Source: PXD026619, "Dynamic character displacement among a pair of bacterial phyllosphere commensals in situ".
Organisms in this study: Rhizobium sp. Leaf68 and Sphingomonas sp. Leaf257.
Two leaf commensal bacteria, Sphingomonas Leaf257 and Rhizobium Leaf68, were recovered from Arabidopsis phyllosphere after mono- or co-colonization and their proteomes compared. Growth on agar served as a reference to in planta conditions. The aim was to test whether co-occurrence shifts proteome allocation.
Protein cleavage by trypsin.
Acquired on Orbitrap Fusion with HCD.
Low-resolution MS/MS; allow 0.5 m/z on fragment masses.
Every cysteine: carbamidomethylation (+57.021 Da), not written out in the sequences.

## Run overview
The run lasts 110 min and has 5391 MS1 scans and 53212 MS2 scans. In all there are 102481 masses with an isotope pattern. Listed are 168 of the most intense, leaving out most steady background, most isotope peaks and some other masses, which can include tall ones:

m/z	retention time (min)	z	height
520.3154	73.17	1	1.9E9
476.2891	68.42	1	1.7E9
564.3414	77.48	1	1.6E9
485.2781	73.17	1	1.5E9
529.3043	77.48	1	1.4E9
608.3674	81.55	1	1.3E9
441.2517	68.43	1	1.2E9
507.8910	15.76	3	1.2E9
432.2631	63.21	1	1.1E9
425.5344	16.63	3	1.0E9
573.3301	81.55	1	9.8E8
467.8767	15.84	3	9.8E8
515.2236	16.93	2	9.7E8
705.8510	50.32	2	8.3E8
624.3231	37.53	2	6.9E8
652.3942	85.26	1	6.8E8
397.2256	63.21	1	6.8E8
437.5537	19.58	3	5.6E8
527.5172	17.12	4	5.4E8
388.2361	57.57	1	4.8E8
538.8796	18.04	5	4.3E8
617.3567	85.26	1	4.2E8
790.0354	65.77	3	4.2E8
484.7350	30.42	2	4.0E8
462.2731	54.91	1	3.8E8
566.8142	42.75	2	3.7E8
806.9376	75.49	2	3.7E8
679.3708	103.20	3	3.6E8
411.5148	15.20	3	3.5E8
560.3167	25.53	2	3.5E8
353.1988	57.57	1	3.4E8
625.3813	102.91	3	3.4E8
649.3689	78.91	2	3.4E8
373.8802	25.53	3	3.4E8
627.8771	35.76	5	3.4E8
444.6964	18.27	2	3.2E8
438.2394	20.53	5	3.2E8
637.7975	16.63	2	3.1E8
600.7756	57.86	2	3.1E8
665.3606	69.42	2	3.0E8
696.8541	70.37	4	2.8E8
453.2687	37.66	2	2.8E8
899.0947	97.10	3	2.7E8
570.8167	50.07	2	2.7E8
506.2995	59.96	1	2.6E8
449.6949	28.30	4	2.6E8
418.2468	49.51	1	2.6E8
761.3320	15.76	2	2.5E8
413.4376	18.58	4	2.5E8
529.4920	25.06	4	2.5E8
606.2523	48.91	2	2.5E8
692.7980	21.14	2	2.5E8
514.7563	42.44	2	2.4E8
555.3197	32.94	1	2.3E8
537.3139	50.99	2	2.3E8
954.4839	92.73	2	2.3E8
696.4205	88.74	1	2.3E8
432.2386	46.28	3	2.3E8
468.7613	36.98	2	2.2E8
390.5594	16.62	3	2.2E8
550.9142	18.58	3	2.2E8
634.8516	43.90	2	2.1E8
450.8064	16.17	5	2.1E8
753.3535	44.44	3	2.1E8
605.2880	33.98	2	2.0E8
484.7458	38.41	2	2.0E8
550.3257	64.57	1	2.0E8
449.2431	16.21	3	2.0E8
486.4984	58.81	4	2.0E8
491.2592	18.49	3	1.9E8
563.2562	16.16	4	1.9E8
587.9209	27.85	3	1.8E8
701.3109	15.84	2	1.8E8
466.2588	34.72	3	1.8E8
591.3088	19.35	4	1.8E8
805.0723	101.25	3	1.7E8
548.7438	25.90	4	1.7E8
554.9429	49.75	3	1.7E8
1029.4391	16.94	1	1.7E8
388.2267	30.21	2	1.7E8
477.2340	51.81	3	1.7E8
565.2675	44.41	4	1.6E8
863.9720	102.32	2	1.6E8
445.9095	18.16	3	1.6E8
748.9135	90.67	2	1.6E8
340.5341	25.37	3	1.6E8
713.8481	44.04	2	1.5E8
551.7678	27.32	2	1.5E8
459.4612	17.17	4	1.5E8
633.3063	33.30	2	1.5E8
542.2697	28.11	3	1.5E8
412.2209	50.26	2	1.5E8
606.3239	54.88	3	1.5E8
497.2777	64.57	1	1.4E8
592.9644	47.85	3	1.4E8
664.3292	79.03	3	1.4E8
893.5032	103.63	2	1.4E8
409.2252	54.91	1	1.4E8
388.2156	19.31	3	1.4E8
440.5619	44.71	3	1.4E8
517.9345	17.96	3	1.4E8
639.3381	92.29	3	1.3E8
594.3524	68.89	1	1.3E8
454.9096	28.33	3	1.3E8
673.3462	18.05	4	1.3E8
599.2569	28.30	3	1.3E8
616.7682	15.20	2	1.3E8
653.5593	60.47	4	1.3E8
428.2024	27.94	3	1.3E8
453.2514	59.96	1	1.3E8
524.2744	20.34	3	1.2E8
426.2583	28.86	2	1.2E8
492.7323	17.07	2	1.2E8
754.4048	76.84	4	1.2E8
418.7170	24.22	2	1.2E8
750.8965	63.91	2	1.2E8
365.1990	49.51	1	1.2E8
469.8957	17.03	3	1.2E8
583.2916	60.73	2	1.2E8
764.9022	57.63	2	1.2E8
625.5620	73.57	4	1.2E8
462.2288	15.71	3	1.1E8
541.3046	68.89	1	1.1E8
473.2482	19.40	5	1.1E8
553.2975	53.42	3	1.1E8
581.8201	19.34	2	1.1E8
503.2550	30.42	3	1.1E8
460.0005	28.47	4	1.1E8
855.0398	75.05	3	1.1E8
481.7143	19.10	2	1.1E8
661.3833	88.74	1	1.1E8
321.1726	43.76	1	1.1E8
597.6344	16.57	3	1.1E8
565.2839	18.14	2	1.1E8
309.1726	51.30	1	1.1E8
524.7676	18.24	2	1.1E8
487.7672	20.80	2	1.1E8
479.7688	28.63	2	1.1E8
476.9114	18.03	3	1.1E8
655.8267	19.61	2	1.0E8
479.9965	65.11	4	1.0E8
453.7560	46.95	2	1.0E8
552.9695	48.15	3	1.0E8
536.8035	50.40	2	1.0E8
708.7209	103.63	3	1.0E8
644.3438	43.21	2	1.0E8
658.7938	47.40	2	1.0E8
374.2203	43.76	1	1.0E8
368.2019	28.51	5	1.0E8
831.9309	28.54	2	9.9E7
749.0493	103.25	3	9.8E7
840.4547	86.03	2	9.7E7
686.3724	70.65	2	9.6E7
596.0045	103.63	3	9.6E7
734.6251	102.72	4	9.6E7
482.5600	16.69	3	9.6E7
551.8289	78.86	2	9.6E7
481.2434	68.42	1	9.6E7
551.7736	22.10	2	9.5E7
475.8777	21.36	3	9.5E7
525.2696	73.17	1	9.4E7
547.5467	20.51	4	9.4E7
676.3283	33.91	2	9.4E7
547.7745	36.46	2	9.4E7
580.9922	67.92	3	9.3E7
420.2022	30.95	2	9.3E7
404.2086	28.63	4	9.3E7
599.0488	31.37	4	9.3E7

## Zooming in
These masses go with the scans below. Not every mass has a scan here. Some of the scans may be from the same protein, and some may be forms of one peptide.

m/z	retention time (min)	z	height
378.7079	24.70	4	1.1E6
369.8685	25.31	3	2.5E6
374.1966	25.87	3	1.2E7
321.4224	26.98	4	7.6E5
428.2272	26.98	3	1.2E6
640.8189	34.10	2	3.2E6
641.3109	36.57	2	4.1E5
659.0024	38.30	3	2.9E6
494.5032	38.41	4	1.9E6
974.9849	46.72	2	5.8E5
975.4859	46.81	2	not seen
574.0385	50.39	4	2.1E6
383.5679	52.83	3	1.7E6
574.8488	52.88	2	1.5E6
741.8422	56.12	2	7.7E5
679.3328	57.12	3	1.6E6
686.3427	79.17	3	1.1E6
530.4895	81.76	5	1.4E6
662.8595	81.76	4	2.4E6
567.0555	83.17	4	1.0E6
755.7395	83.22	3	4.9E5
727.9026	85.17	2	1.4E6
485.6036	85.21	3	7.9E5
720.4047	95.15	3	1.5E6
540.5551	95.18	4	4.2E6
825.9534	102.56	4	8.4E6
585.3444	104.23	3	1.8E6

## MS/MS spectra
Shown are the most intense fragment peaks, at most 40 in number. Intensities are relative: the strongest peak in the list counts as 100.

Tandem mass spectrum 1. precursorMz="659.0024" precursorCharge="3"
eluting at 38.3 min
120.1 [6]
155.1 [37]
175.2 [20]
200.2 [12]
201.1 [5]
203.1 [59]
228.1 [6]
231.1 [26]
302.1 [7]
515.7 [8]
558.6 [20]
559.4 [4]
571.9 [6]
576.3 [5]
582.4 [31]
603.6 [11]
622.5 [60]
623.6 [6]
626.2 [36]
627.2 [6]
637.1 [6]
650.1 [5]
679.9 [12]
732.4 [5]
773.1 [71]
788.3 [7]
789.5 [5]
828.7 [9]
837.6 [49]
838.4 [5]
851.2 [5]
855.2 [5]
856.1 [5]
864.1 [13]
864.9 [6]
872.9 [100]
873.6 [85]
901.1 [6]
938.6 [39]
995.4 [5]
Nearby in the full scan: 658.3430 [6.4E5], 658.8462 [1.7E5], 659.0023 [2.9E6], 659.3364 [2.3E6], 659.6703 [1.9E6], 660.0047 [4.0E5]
Fragment annotation: y1 +R at 175.2, y5 at 603.6, y9++ at 558.6, y11++ +DK at 679.9, y13++ +GE at 773.1, y13+++ at 515.7, y14++ +E at 837.6, y15++ +A at 872.9, y15+++ at 582.4, y16++ +M at 938.6, y16+++ at 626.2, b2 +VM at 231.1, b16++ at 901.1, y14-H2O++ at 828.7, y15-H2O++ at 864.1, a2 at 203.1, y10++ or b11++ at 622.5
Likeliest peptide: VMAEGEDKRQVETLVDR (confidence 0.99)

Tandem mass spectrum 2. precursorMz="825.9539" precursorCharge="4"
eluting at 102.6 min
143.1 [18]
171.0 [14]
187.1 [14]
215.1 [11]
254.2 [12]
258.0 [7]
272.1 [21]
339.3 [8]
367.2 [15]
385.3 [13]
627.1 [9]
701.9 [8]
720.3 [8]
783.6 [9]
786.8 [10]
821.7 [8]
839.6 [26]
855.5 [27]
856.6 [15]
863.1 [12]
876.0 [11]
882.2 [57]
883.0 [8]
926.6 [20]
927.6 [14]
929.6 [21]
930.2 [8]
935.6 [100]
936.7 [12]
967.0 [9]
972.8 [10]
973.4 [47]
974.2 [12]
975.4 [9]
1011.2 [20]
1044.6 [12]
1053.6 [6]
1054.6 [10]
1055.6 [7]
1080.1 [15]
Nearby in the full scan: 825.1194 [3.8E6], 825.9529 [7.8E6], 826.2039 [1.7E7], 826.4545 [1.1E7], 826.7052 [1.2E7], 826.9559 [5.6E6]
Fragment annotation: nothing assigned
Likeliest peptide: unknown

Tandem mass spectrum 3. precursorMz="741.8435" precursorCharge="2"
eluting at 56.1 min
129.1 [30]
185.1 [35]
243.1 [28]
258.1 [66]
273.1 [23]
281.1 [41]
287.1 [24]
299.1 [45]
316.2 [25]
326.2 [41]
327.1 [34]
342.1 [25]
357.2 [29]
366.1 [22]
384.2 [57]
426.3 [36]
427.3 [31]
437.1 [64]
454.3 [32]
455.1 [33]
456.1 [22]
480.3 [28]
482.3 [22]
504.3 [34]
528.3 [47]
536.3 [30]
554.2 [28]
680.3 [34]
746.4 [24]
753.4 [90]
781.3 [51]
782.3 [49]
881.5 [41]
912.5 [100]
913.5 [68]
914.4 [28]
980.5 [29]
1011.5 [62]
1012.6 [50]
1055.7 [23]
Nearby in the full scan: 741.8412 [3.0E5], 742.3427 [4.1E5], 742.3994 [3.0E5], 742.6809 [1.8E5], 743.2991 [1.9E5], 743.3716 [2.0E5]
Fragment annotation: y4 at 480.3, y6 +AE at 680.3, y7 +T at 781.3, y8 +M at 912.5, y9 +V at 1011.5, b2 +GA at 129.1, b4-H2O at 326.2, b5-NH3 at 384.2, b6-H2O at 454.3, b7-NH3 at 554.2, a4 at 316.2, y8 isotope at 913.5, y9 isotope at 1012.6
Likeliest peptide: GATNGAVMTAEMAMK (confidence 0.90)

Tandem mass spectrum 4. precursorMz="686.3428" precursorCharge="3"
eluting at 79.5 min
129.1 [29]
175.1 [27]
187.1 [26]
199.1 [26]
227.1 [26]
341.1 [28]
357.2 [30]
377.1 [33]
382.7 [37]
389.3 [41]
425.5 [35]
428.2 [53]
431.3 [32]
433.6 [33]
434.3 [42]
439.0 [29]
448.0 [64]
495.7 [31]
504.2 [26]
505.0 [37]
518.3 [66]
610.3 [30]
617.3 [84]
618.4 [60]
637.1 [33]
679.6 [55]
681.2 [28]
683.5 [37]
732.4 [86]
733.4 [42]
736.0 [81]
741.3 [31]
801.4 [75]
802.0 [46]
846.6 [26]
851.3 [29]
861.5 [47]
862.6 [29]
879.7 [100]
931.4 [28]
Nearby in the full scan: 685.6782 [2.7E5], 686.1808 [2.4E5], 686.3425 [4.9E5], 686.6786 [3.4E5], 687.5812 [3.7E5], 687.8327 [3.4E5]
Fragment annotation: y4 at 431.3, y6 +AD at 617.3, y7++ +F at 382.7, y8 +P at 861.5, y13++ at 679.6, y14++ +I at 736.0, y15++ +M at 801.4, y16++ +V at 851.3, y17++ +G at 879.7, b2 +AD at 187.1, b4 +IG at 357.2, y1-H2O at 129.1, y8 isotope at 862.6
Likeliest peptide: ADIGVMISASHNPFADNGIK (confidence 0.99)

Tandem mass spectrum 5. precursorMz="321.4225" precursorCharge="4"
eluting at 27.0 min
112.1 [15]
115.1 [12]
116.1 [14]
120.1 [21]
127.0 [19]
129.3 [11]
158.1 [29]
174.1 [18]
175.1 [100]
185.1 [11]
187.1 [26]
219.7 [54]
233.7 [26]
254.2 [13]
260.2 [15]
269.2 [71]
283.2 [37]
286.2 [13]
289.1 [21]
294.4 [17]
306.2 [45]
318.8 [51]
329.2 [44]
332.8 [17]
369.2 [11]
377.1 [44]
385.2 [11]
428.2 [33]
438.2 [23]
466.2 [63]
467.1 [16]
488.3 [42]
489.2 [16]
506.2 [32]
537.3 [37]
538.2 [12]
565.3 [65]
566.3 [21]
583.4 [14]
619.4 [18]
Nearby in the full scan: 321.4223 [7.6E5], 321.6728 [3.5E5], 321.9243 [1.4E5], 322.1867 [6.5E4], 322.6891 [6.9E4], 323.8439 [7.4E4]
Fragment annotation: y1 +R at 175.1, y2 +M at 306.2, y3 +A at 377.1, y4 +E at 506.2, y5 +L at 619.4, b5 at 565.3, b5++ at 283.2, b6++ +V at 332.8, y1-NH3 at 158.1, y2-NH3 at 289.1, b4 or y7++ at 428.2, b5 isotope at 566.3
Likeliest peptide: VGDRHVLEAMR (confidence 0.99)

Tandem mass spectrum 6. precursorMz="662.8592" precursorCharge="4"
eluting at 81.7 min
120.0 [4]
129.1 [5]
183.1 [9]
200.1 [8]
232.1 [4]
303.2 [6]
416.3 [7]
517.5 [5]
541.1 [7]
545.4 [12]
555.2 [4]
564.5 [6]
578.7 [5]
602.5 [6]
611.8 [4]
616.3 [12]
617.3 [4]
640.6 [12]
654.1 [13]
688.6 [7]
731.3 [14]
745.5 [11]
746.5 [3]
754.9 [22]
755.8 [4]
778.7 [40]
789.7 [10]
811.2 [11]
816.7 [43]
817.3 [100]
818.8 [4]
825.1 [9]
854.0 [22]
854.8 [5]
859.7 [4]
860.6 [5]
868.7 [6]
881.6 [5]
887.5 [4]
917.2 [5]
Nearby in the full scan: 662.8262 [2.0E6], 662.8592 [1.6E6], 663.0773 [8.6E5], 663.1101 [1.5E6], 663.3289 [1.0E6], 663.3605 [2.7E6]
Fragment annotation: y2 +GR at 232.1, y3 +A at 303.2, y4 +L at 416.3, y5 +E at 545.4, y6 +A at 616.3, y7 +E at 745.5, y8 +A at 816.7, y9 +A at 887.5, y24+++ at 811.2, b15++ at 789.7, b17++ +IA at 881.6, b18++ +A at 917.2, b14-H2O++ or b14-NH3++ at 731.3, y6 isotope at 617.3, y7 isotope at 746.5
Likeliest peptide: FAGGKPLEHEKVQGVIAAAEAELAGR (confidence 0.99)

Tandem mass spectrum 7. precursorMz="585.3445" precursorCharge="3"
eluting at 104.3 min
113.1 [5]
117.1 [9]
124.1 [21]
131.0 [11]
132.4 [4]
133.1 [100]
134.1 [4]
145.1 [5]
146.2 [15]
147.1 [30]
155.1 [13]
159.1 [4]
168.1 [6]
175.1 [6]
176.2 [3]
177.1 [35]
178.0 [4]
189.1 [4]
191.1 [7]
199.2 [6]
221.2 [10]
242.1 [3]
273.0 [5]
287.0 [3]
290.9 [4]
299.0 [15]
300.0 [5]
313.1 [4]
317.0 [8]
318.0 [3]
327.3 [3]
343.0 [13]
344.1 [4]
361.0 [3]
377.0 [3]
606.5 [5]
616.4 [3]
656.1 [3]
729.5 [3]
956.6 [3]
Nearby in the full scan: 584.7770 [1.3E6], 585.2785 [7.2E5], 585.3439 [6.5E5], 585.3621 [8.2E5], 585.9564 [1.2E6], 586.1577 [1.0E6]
Fragment annotation: y1 +R at 175.1, y5 at 616.4, y6 +L at 729.5, y8 +QV at 956.6, y11++ +AAL at 606.5, y12++ +V at 656.1, b2 +TG at 159.1, b8++ at 343.0, b4-H2O at 313.1, a2 at 131.0
Likeliest peptide: TGDGLVAALQVLAELKR (confidence 0.90)

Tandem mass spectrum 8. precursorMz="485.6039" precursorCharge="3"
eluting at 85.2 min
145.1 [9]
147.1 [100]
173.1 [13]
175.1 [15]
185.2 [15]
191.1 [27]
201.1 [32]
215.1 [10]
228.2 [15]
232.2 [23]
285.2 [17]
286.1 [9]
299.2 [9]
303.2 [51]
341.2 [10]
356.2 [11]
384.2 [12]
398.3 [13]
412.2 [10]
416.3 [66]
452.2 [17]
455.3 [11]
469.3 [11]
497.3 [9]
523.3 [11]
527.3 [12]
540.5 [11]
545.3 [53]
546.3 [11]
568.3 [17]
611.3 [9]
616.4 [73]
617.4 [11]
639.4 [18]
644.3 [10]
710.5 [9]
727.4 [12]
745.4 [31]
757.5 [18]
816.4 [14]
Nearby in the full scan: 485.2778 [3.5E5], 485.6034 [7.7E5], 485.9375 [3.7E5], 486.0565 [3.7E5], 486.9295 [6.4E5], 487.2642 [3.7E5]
Compared with scan 6, this peptide measures about 1193.62 Da lighter. Shared peaks include scan 6's y2, y3, y4, y5, y6, y7 and y8.
Fragment annotation: y1 +R at 175.1, y2 +G at 232.2, y3 +A at 303.2, y4 +L at 416.3, y5 +E at 545.3, y6 +A at 616.4, y7 +E at 745.4, y8 +A at 816.4, b2 +VQ at 228.2, b3 +G at 285.2, b4 +V at 384.2, b5 +I at 497.3, b7 +AA at 639.4, b8 +A at 710.5, y2-NH3 at 215.1, y4-H2O at 398.3, y7-H2O at 727.4, y5-H2O or y11-H2O++ at 527.3, y5 isotope at 546.3, y6 isotope at 617.4
Likeliest peptide: VQGVIAAAEAELAGR (confidence 0.99)

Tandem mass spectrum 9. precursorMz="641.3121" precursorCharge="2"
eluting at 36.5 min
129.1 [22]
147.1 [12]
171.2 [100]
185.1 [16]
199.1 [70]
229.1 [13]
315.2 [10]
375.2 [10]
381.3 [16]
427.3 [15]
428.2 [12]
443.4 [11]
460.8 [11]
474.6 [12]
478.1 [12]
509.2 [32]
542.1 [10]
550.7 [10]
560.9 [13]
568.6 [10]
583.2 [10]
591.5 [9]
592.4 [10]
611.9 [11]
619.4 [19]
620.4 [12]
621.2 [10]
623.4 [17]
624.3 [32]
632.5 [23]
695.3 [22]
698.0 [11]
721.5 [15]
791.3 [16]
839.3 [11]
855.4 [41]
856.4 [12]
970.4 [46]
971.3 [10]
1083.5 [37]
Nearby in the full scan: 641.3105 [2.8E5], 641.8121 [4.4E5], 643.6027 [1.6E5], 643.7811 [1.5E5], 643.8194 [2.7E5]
Fragment annotation: y1 +K at 147.1, y3 +AY at 381.3, y5 +GA at 509.2, y6 +N[Deamidated] at 624.3, y7 +A at 695.3, y8 +C at 855.4, y9 +D at 970.4, y10 +I at 1083.5, b2 +VV at 199.1, b4 +ID at 427.3, y1-H2O at 129.1, a2 at 171.2, prec-H2O++ at 632.5, y8 isotope at 856.4, y9 isotope at 971.3
Likeliest peptide: VVIDCAN[Deamidated]GAAYK (confidence 0.98)

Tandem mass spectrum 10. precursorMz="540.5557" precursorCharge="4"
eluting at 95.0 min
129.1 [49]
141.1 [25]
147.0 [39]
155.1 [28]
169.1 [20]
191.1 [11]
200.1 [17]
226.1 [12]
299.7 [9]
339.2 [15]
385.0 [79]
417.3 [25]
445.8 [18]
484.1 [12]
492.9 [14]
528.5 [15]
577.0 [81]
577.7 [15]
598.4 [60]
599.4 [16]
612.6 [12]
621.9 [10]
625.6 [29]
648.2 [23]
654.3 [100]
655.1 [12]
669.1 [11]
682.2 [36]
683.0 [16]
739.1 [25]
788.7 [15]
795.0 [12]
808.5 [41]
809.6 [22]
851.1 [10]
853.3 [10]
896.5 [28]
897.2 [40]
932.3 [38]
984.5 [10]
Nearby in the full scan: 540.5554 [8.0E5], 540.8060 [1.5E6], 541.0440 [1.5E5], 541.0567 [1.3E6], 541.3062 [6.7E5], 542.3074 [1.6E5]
Fragment annotation: y1 +K at 147.0, y5 at 598.4, y5++ at 299.7, y7 +PL at 808.5, y11++ at 682.2, y12++ +L at 739.1, y13++ +V at 788.7, y14++ +E at 853.3, y15++ +S at 896.5, y16++ +A at 932.3, y16+++ at 621.9, y17+++ +P at 654.3, b2 +AG at 129.1, b3 +A at 200.1, y5 isotope at 599.4, y7 isotope at 809.6
Likeliest peptide: AGAPASEVLHRFDPLPQLLK (confidence 0.99)

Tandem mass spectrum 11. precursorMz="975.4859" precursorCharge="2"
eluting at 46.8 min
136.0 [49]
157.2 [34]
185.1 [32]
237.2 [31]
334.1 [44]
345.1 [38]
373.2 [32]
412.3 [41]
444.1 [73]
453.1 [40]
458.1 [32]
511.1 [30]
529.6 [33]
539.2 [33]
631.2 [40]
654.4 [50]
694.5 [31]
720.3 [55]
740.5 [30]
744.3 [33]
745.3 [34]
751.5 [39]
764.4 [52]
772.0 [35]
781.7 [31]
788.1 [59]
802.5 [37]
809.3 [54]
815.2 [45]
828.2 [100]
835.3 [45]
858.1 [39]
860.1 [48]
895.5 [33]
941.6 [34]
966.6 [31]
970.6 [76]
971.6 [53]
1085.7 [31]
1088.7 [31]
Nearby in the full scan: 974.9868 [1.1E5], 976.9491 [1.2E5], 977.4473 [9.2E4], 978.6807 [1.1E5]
Fragment annotation: y8 at 745.3, y9 +G at 802.5, y11 +PA at 970.6, y12 +D at 1085.7, b2 +IA at 185.1, b5 +SAD at 458.1, b7 +VY at 720.3, b6-H2O at 539.2, a2 at 157.2, immonium Y at 136.0, y11 isotope at 971.6
Likeliest peptide: IASADVYGSDPAGGNATAIAK as its M+1 isotope (confidence 0.90)

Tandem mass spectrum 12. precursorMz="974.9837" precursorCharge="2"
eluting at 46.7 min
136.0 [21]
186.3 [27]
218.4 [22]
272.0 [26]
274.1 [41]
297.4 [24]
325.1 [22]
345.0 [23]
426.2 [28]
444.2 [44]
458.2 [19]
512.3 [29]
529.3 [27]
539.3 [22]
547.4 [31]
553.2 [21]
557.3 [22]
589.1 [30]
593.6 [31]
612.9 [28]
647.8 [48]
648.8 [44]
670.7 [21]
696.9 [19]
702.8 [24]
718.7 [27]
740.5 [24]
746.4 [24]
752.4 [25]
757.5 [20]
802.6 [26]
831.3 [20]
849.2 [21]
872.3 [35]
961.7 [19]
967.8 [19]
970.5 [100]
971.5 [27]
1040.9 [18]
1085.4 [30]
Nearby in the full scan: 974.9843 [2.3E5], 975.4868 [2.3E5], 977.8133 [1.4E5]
Fragment annotation: y9 at 802.6, y11 +PA at 970.5, y12 +D at 1085.4, y15++ +YGS at 696.9, y16++ +V at 746.4, b3 +IAS at 272.0, b5 +AD at 458.2, b6 +V at 557.3, b4-H2O at 325.1, b6-H2O at 539.3, a6 at 529.3, immonium Y at 136.0, y11 isotope at 971.5
Likeliest peptide: IASADVYGSDPAGGNATAIAK (confidence 0.90)

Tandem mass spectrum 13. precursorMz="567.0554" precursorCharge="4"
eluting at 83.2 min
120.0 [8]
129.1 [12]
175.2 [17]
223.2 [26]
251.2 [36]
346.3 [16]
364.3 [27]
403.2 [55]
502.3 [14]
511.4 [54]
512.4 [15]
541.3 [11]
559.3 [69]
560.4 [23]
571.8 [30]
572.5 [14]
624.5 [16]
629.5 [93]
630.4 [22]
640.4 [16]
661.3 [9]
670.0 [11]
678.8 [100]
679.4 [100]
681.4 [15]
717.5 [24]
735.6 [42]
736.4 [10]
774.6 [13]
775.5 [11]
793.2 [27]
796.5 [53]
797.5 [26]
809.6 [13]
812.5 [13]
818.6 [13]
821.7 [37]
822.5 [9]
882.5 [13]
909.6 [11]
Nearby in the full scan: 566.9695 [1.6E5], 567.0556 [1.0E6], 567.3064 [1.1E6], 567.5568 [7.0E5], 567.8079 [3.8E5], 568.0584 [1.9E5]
Fragment annotation: y1 +R at 175.2, y3 +VE at 403.2, y4 +V at 502.3, y5 +G at 559.3, y6 +A at 630.4, y11++ at 571.8, y12++ +D at 629.5, y13++ +V at 678.8, y14++ +L at 735.6, y15++ +D at 793.2, y16++ +G at 821.7, b2 +HI at 251.2, b3 +I at 364.3, b4 +F at 511.4, b5 +L at 624.5, b6 +G at 681.4, b7 +D at 796.5, b8 +L at 909.6, b11++ +VDR at 640.4, b15++ at 818.6, b17++ +AG at 882.5, y5-H2O at 541.3, y13-H2O++ at 670.0, y16-H2O++ at 812.5, b3-H2O at 346.3, b15-H2O++ at 809.6, a2 at 223.2, y7 or b13++ at 717.5, immonium F at 120.0, b4 isotope at 512.4, y5 isotope at 560.4, b7 isotope at 797.5
Likeliest peptide: HIIFLGDLVDRGPDSAGVVER (confidence 0.99)

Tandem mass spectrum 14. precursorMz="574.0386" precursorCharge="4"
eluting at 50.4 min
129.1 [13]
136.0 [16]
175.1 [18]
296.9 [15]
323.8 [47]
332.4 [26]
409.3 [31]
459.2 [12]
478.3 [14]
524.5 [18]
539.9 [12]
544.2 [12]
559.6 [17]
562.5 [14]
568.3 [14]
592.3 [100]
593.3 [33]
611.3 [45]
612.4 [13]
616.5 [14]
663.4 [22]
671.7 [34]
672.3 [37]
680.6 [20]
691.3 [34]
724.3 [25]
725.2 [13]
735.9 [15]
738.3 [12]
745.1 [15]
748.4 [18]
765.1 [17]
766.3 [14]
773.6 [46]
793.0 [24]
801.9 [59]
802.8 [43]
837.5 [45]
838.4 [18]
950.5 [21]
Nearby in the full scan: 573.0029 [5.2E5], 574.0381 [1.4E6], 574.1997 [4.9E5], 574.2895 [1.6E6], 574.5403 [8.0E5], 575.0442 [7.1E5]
Fragment annotation: y1 +R at 175.1, y3 +YA at 409.3, y5 +SD at 611.3, y6 +L at 724.3, y7 +I at 837.5, y8 +I at 950.5, y9++ +H at 544.2, y11++ +SG at 616.5, y12++ +Q at 680.6, y13++ +E at 745.1, y14++ +G at 773.6, y15++ +G at 801.9, y16+++ +V at 568.3, b4 at 478.3, b5 +N at 592.3, b5++ at 296.9, b6 +V at 691.3, b7 +G at 748.4, b13++ at 672.3, y13-H2O++ at 735.9, y15-H2O++ at 793.0, b13-H2O++ or a6 at 663.4, immonium Y at 136.0, b5 isotope at 593.3, y5 isotope at 612.4, y6 isotope at 725.2, y7 isotope at 838.4
Likeliest peptide: TRGYNVGGEQSGHIILSDYAR (confidence 0.99)

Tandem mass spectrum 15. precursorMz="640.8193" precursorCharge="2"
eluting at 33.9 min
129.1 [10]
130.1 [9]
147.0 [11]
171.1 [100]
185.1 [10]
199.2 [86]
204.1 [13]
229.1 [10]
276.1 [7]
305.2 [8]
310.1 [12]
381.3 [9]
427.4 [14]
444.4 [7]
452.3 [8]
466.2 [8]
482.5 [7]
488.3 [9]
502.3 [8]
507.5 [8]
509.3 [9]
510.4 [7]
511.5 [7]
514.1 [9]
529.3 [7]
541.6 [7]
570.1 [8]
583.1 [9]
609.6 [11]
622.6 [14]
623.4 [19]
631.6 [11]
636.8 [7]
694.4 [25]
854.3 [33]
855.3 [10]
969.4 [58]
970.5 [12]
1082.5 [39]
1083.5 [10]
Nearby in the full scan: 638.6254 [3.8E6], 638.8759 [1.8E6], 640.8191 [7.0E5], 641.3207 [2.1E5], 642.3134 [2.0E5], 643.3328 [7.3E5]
Relative to scan 9, the neutral mass is about 0.99 Da lighter. Shared peaks include that scan's b2, b4, y1, y3 and y5.
Fragment annotation: y1 +K at 147.0, y2 +Y at 310.1, y3 +A at 381.3, y4 +A at 452.3, y5 +G at 509.3, y6 +N at 623.4, y7 +A at 694.4, y8 +C at 854.3, y9 +D at 969.4, y10 +I at 1082.5, b2 +VV at 199.2, b4 +ID at 427.4, y1-H2O at 129.1, a2 at 171.1, y8 isotope at 855.3, y9 isotope at 970.5, y10 isotope at 1083.5
Likeliest peptide: VVIDCANGAAYK (confidence 0.99)

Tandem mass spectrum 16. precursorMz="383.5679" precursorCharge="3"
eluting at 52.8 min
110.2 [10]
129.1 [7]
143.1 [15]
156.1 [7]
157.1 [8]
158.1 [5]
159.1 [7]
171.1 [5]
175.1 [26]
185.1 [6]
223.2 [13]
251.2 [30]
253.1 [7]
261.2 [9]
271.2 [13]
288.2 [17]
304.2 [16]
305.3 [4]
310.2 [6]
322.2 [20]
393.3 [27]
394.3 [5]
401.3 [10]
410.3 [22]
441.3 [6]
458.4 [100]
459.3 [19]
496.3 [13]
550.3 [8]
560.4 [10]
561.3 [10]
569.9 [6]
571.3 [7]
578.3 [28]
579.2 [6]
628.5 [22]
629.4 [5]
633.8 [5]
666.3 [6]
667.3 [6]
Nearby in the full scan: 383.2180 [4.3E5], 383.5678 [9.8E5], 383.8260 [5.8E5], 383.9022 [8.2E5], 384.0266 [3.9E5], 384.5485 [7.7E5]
Fragment annotation: y1 +R at 175.1, y2 +I at 288.2, y3 +L at 401.3, y4 +G at 458.4, y5 +L at 571.3, y6 +G at 628.5, b2 +HL at 251.2, b3 +A at 322.2, b4 +A at 393.3, b5++ +Q at 261.2, b6 +G at 578.3, y1-H2O at 157.1, y2-NH3 at 271.2, b3-H2O at 304.2, b6-NH3 at 561.3, a2 at 223.2, b4 isotope at 394.3, y4 isotope at 459.3, b6 isotope at 579.2, y6 isotope at 629.4
Likeliest peptide: HLAAQGLGLIR (confidence 0.99)

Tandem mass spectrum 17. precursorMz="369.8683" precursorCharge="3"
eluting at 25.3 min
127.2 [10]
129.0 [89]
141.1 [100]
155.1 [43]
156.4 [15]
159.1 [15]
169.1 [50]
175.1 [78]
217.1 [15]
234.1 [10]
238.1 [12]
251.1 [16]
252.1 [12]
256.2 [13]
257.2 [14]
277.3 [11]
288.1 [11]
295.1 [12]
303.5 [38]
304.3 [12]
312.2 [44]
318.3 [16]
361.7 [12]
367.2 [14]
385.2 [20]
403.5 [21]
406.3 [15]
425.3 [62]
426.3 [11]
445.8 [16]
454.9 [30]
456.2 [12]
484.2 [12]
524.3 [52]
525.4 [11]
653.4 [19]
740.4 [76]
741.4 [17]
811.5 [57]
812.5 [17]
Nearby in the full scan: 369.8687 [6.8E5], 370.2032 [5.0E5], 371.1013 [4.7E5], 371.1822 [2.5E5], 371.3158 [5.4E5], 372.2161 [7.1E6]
Compared with scan 10, the neutral mass is about 1051.61 Da lighter. Recurring here: scan 10's b2. Moved by the same mass, divided by the ion's charge: that scan's y16++ to 406.3 (y7++ here), y17+++ to 303.5 (y8+++ here).
Fragment annotation: y1 +R at 175.1, y2 +H at 312.2, y3 +L at 425.3, y4 +V at 524.3, y5 +E at 653.4, y6 +S at 740.4, y7 +A at 811.5, y7++ at 406.3, y8++ +P at 454.9, y8+++ at 303.5, b2 +AG at 129.0, y2-NH3 at 295.1, y5-H2O++ at 318.3, y6-H2O++ at 361.7, y8-H2O++ at 445.8, y3 isotope at 426.3, y4 isotope at 525.4, y6 isotope at 741.4, y7 isotope at 812.5
Likeliest peptide: AGAPASEVLHR (confidence 0.99)

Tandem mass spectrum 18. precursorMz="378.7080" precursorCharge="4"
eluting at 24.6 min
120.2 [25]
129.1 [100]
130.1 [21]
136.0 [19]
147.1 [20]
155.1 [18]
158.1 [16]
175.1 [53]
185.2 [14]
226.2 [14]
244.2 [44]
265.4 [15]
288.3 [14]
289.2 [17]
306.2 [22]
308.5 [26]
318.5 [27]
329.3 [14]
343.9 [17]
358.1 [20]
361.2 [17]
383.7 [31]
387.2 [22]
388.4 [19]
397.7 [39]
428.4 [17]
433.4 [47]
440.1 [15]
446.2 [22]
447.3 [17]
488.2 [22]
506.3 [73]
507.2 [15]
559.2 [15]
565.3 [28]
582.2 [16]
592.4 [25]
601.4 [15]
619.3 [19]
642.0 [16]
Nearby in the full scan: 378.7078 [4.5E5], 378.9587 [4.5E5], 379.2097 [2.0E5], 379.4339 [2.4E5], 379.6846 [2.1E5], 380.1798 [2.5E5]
Against scan 5, the neutral mass is about 229.14 Da heavier. The peaks in common include that scan's y1, y2, y4 and y5. Moved by the same mass, divided by the ion's charge: scan 5's b5++ to 397.7 (b7++ here).
Fragment annotation: y1 +R at 175.1, y2 +M at 306.2, y4 +EA at 506.3, y5 +L at 619.3, y10++ at 592.4, y11++ +V at 642.0, b7++ at 397.7, y2-NH3 at 289.2, y4-H2O at 488.2, y5-H2O at 601.4, b3 or b6++ at 329.3, y7++ or y11+++ at 428.4, y4 isotope at 507.2
Likeliest peptide: TKVGDRHVLEAMR (confidence 0.95)

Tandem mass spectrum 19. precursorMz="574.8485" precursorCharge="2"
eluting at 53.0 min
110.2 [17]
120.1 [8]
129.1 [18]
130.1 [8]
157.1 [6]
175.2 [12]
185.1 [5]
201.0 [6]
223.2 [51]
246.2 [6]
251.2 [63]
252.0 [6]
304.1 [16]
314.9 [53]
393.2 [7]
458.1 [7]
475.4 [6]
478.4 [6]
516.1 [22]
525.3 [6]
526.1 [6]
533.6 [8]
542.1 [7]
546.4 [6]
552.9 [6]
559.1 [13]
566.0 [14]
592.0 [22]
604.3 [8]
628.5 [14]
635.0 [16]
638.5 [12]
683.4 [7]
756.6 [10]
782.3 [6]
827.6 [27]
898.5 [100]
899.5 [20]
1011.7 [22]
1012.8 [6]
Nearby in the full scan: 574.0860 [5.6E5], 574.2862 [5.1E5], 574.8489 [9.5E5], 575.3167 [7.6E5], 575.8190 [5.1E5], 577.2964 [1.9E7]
Same neutral mass as scan 16, at another charge and at about the same time. Recurring here: that scan's b2, b4, y1 and y6.
Fragment annotation: y1 +R at 175.2, y6 at 628.5, y6++ at 314.9, y7 +Q at 756.6, y8 +A at 827.6, y9 +A at 898.5, y10 +L at 1011.7, b2 +HL at 251.2, b4 +AA at 393.2, y1-H2O at 157.1, b3-H2O at 304.1, a2 at 223.2, prec-H2O++ at 566.0, y9 isotope at 899.5, y10 isotope at 1012.8
Likeliest peptide: HLAAQGLGLIR (confidence 0.99)

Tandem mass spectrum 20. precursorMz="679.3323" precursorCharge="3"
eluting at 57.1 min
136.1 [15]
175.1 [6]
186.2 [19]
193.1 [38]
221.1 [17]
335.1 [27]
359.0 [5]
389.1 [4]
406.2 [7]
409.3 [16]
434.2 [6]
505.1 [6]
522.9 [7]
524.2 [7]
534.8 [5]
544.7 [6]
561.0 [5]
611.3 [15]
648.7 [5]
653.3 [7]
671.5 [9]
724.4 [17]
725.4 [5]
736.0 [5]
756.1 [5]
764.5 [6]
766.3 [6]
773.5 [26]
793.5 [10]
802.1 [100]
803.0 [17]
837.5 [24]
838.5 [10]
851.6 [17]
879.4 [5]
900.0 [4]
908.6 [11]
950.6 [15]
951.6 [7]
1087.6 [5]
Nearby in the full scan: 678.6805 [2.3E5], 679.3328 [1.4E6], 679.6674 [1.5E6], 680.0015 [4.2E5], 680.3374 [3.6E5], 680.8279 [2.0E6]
Against scan 14, this peptide measures about 257.15 Da lighter. Recurring here: that scan's y1, y3, y5, y6, y7, y8, y14++ and y15++. Moved by the same mass: that scan's b4 to 221.1 (b2 here), b5 to 335.1 (b3 here), b6 to 434.2 (b4 here).
Fragment annotation: y1 +R at 175.1, y3 +YA at 409.3, y4 +D at 524.2, y5 +S at 611.3, y6 +L at 724.4, y7 +I at 837.5, y8 +I at 950.6, y9 +H at 1087.6, y14++ at 773.5, y15++ +G at 802.1, y16++ +V at 851.6, y17++ +N at 908.6, b2 +GY at 221.1, b3 +N at 335.1, b4 +V at 434.2, y12-H2O++ at 671.5, y13-H2O++ at 736.0, y14-H2O++ at 764.5, a2 at 193.1, a4 at 406.2, immonium Y at 136.1, y6 isotope at 725.4, y7 isotope at 838.5, y8 isotope at 951.6
Likeliest peptide: GYNVGGEQSGHIILSDYAR (confidence 0.99)

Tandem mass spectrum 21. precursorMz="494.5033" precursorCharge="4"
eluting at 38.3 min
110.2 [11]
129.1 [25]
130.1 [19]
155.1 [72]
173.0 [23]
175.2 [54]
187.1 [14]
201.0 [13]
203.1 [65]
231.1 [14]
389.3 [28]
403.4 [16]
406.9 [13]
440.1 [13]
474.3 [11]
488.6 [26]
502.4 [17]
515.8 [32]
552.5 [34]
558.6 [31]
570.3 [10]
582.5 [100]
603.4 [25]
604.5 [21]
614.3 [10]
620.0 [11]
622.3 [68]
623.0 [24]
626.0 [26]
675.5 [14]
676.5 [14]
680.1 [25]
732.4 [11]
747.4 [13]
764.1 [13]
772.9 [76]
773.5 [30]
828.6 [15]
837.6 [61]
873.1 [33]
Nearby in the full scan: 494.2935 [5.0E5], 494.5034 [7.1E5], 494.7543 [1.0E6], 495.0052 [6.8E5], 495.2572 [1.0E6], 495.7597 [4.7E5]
Same neutral mass as scan 1, in a different charge state and at about the same time. Shared peaks include scan 1's y9++, y11++, y13++, y13+++, y14++, y15++, y15+++ and y16+++.
Fragment annotation: y1 +R at 175.2, y3 +VD at 389.3, y4 +L at 502.4, y5 +T at 603.4, y6 +E at 732.4, y9++ +RQV at 558.6, y11++ +DK at 680.1, y13++ +GE at 772.9, y13+++ at 515.8, y14++ +E at 837.6, y15++ +A at 873.1, y15+++ at 582.5, y16+++ +M at 626.0, b2 +VM at 231.1, y13-H2O++ at 764.1, y14-H2O++ at 828.6, a2 at 203.1, b11++ or y10++ at 622.3
Likeliest peptide: VMAEGEDKRQVETLVDR (confidence 0.99)

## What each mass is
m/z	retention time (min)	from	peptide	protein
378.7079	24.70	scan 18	TKVGDRHVLEAMR	glmM
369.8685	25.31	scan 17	AGAPASEVLHR	glmM
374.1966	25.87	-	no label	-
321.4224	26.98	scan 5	VGDRHVLEAMR	glmM
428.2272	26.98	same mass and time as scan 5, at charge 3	VGDRHVLEAMR	glmM
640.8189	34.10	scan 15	VVIDCANGAAYK	glmM
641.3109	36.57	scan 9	VVIDCAN[Deamidated]GAAYK	glmM
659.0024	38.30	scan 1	VMAEGEDKRQVETLVDR	glmM
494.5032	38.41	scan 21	VMAEGEDKRQVETLVDR	glmM
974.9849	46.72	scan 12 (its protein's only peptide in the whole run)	IASADVYGSDPAGGNATAIAK	S8 family serine peptidase (A0ABU5LP62) (rests on one peptide)
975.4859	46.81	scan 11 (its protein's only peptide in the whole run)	IASADVYGSDPAGGNATAIAK as its M+1 isotope	S8 family serine peptidase (A0ABU5LP62) (rests on one peptide)
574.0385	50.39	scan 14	TRGYNVGGEQSGHIILSDYAR	glmM
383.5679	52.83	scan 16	HLAAQGLGLIR	glmM
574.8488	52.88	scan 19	HLAAQGLGLIR	glmM
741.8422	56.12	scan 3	GATNGAVMTAEMAMK	glmM
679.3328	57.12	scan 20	GYNVGGEQSGHIILSDYAR	glmM
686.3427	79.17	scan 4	ADIGVMISASHNPFADNGIK	glmM
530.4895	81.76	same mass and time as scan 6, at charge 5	FAGGKPLEHEKVQGVIAAAEAELAGR	glmM
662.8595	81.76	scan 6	FAGGKPLEHEKVQGVIAAAEAELAGR	glmM
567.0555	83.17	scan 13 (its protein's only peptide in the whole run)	HIIFLGDLVDRGPDSAGVVER	Serine/threonine protein phosphatase (A0ABU5LPB1) (rests on one peptide)
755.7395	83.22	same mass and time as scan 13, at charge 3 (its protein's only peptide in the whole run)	HIIFLGDLVDRGPDSAGVVER	Serine/threonine protein phosphatase (A0ABU5LPB1) (rests on one peptide)
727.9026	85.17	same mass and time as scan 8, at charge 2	VQGVIAAAEAELAGR	glmM
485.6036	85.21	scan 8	VQGVIAAAEAELAGR	glmM
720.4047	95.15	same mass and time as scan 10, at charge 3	AGAPASEVLHRFDPLPQLLK	glmM
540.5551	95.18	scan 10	AGAPASEVLHRFDPLPQLLK	glmM
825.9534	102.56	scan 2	no label	-
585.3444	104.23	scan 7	TGDGLVAALQVLAELKR	glmM

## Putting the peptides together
- Scans 1, 3, 4, 5, 6, 7, 8, 9, 10, 14, 15, 16, 17, 18, 19, 20 and 21: 14 peptides of Phosphoglucosamine mutase (glmM, A0A147J971, Sphingomonas sanguinis). These scans cover residues 13-27, 93-112, 177-188, 294-375, 379-404 and 420-436 of its 446 residues.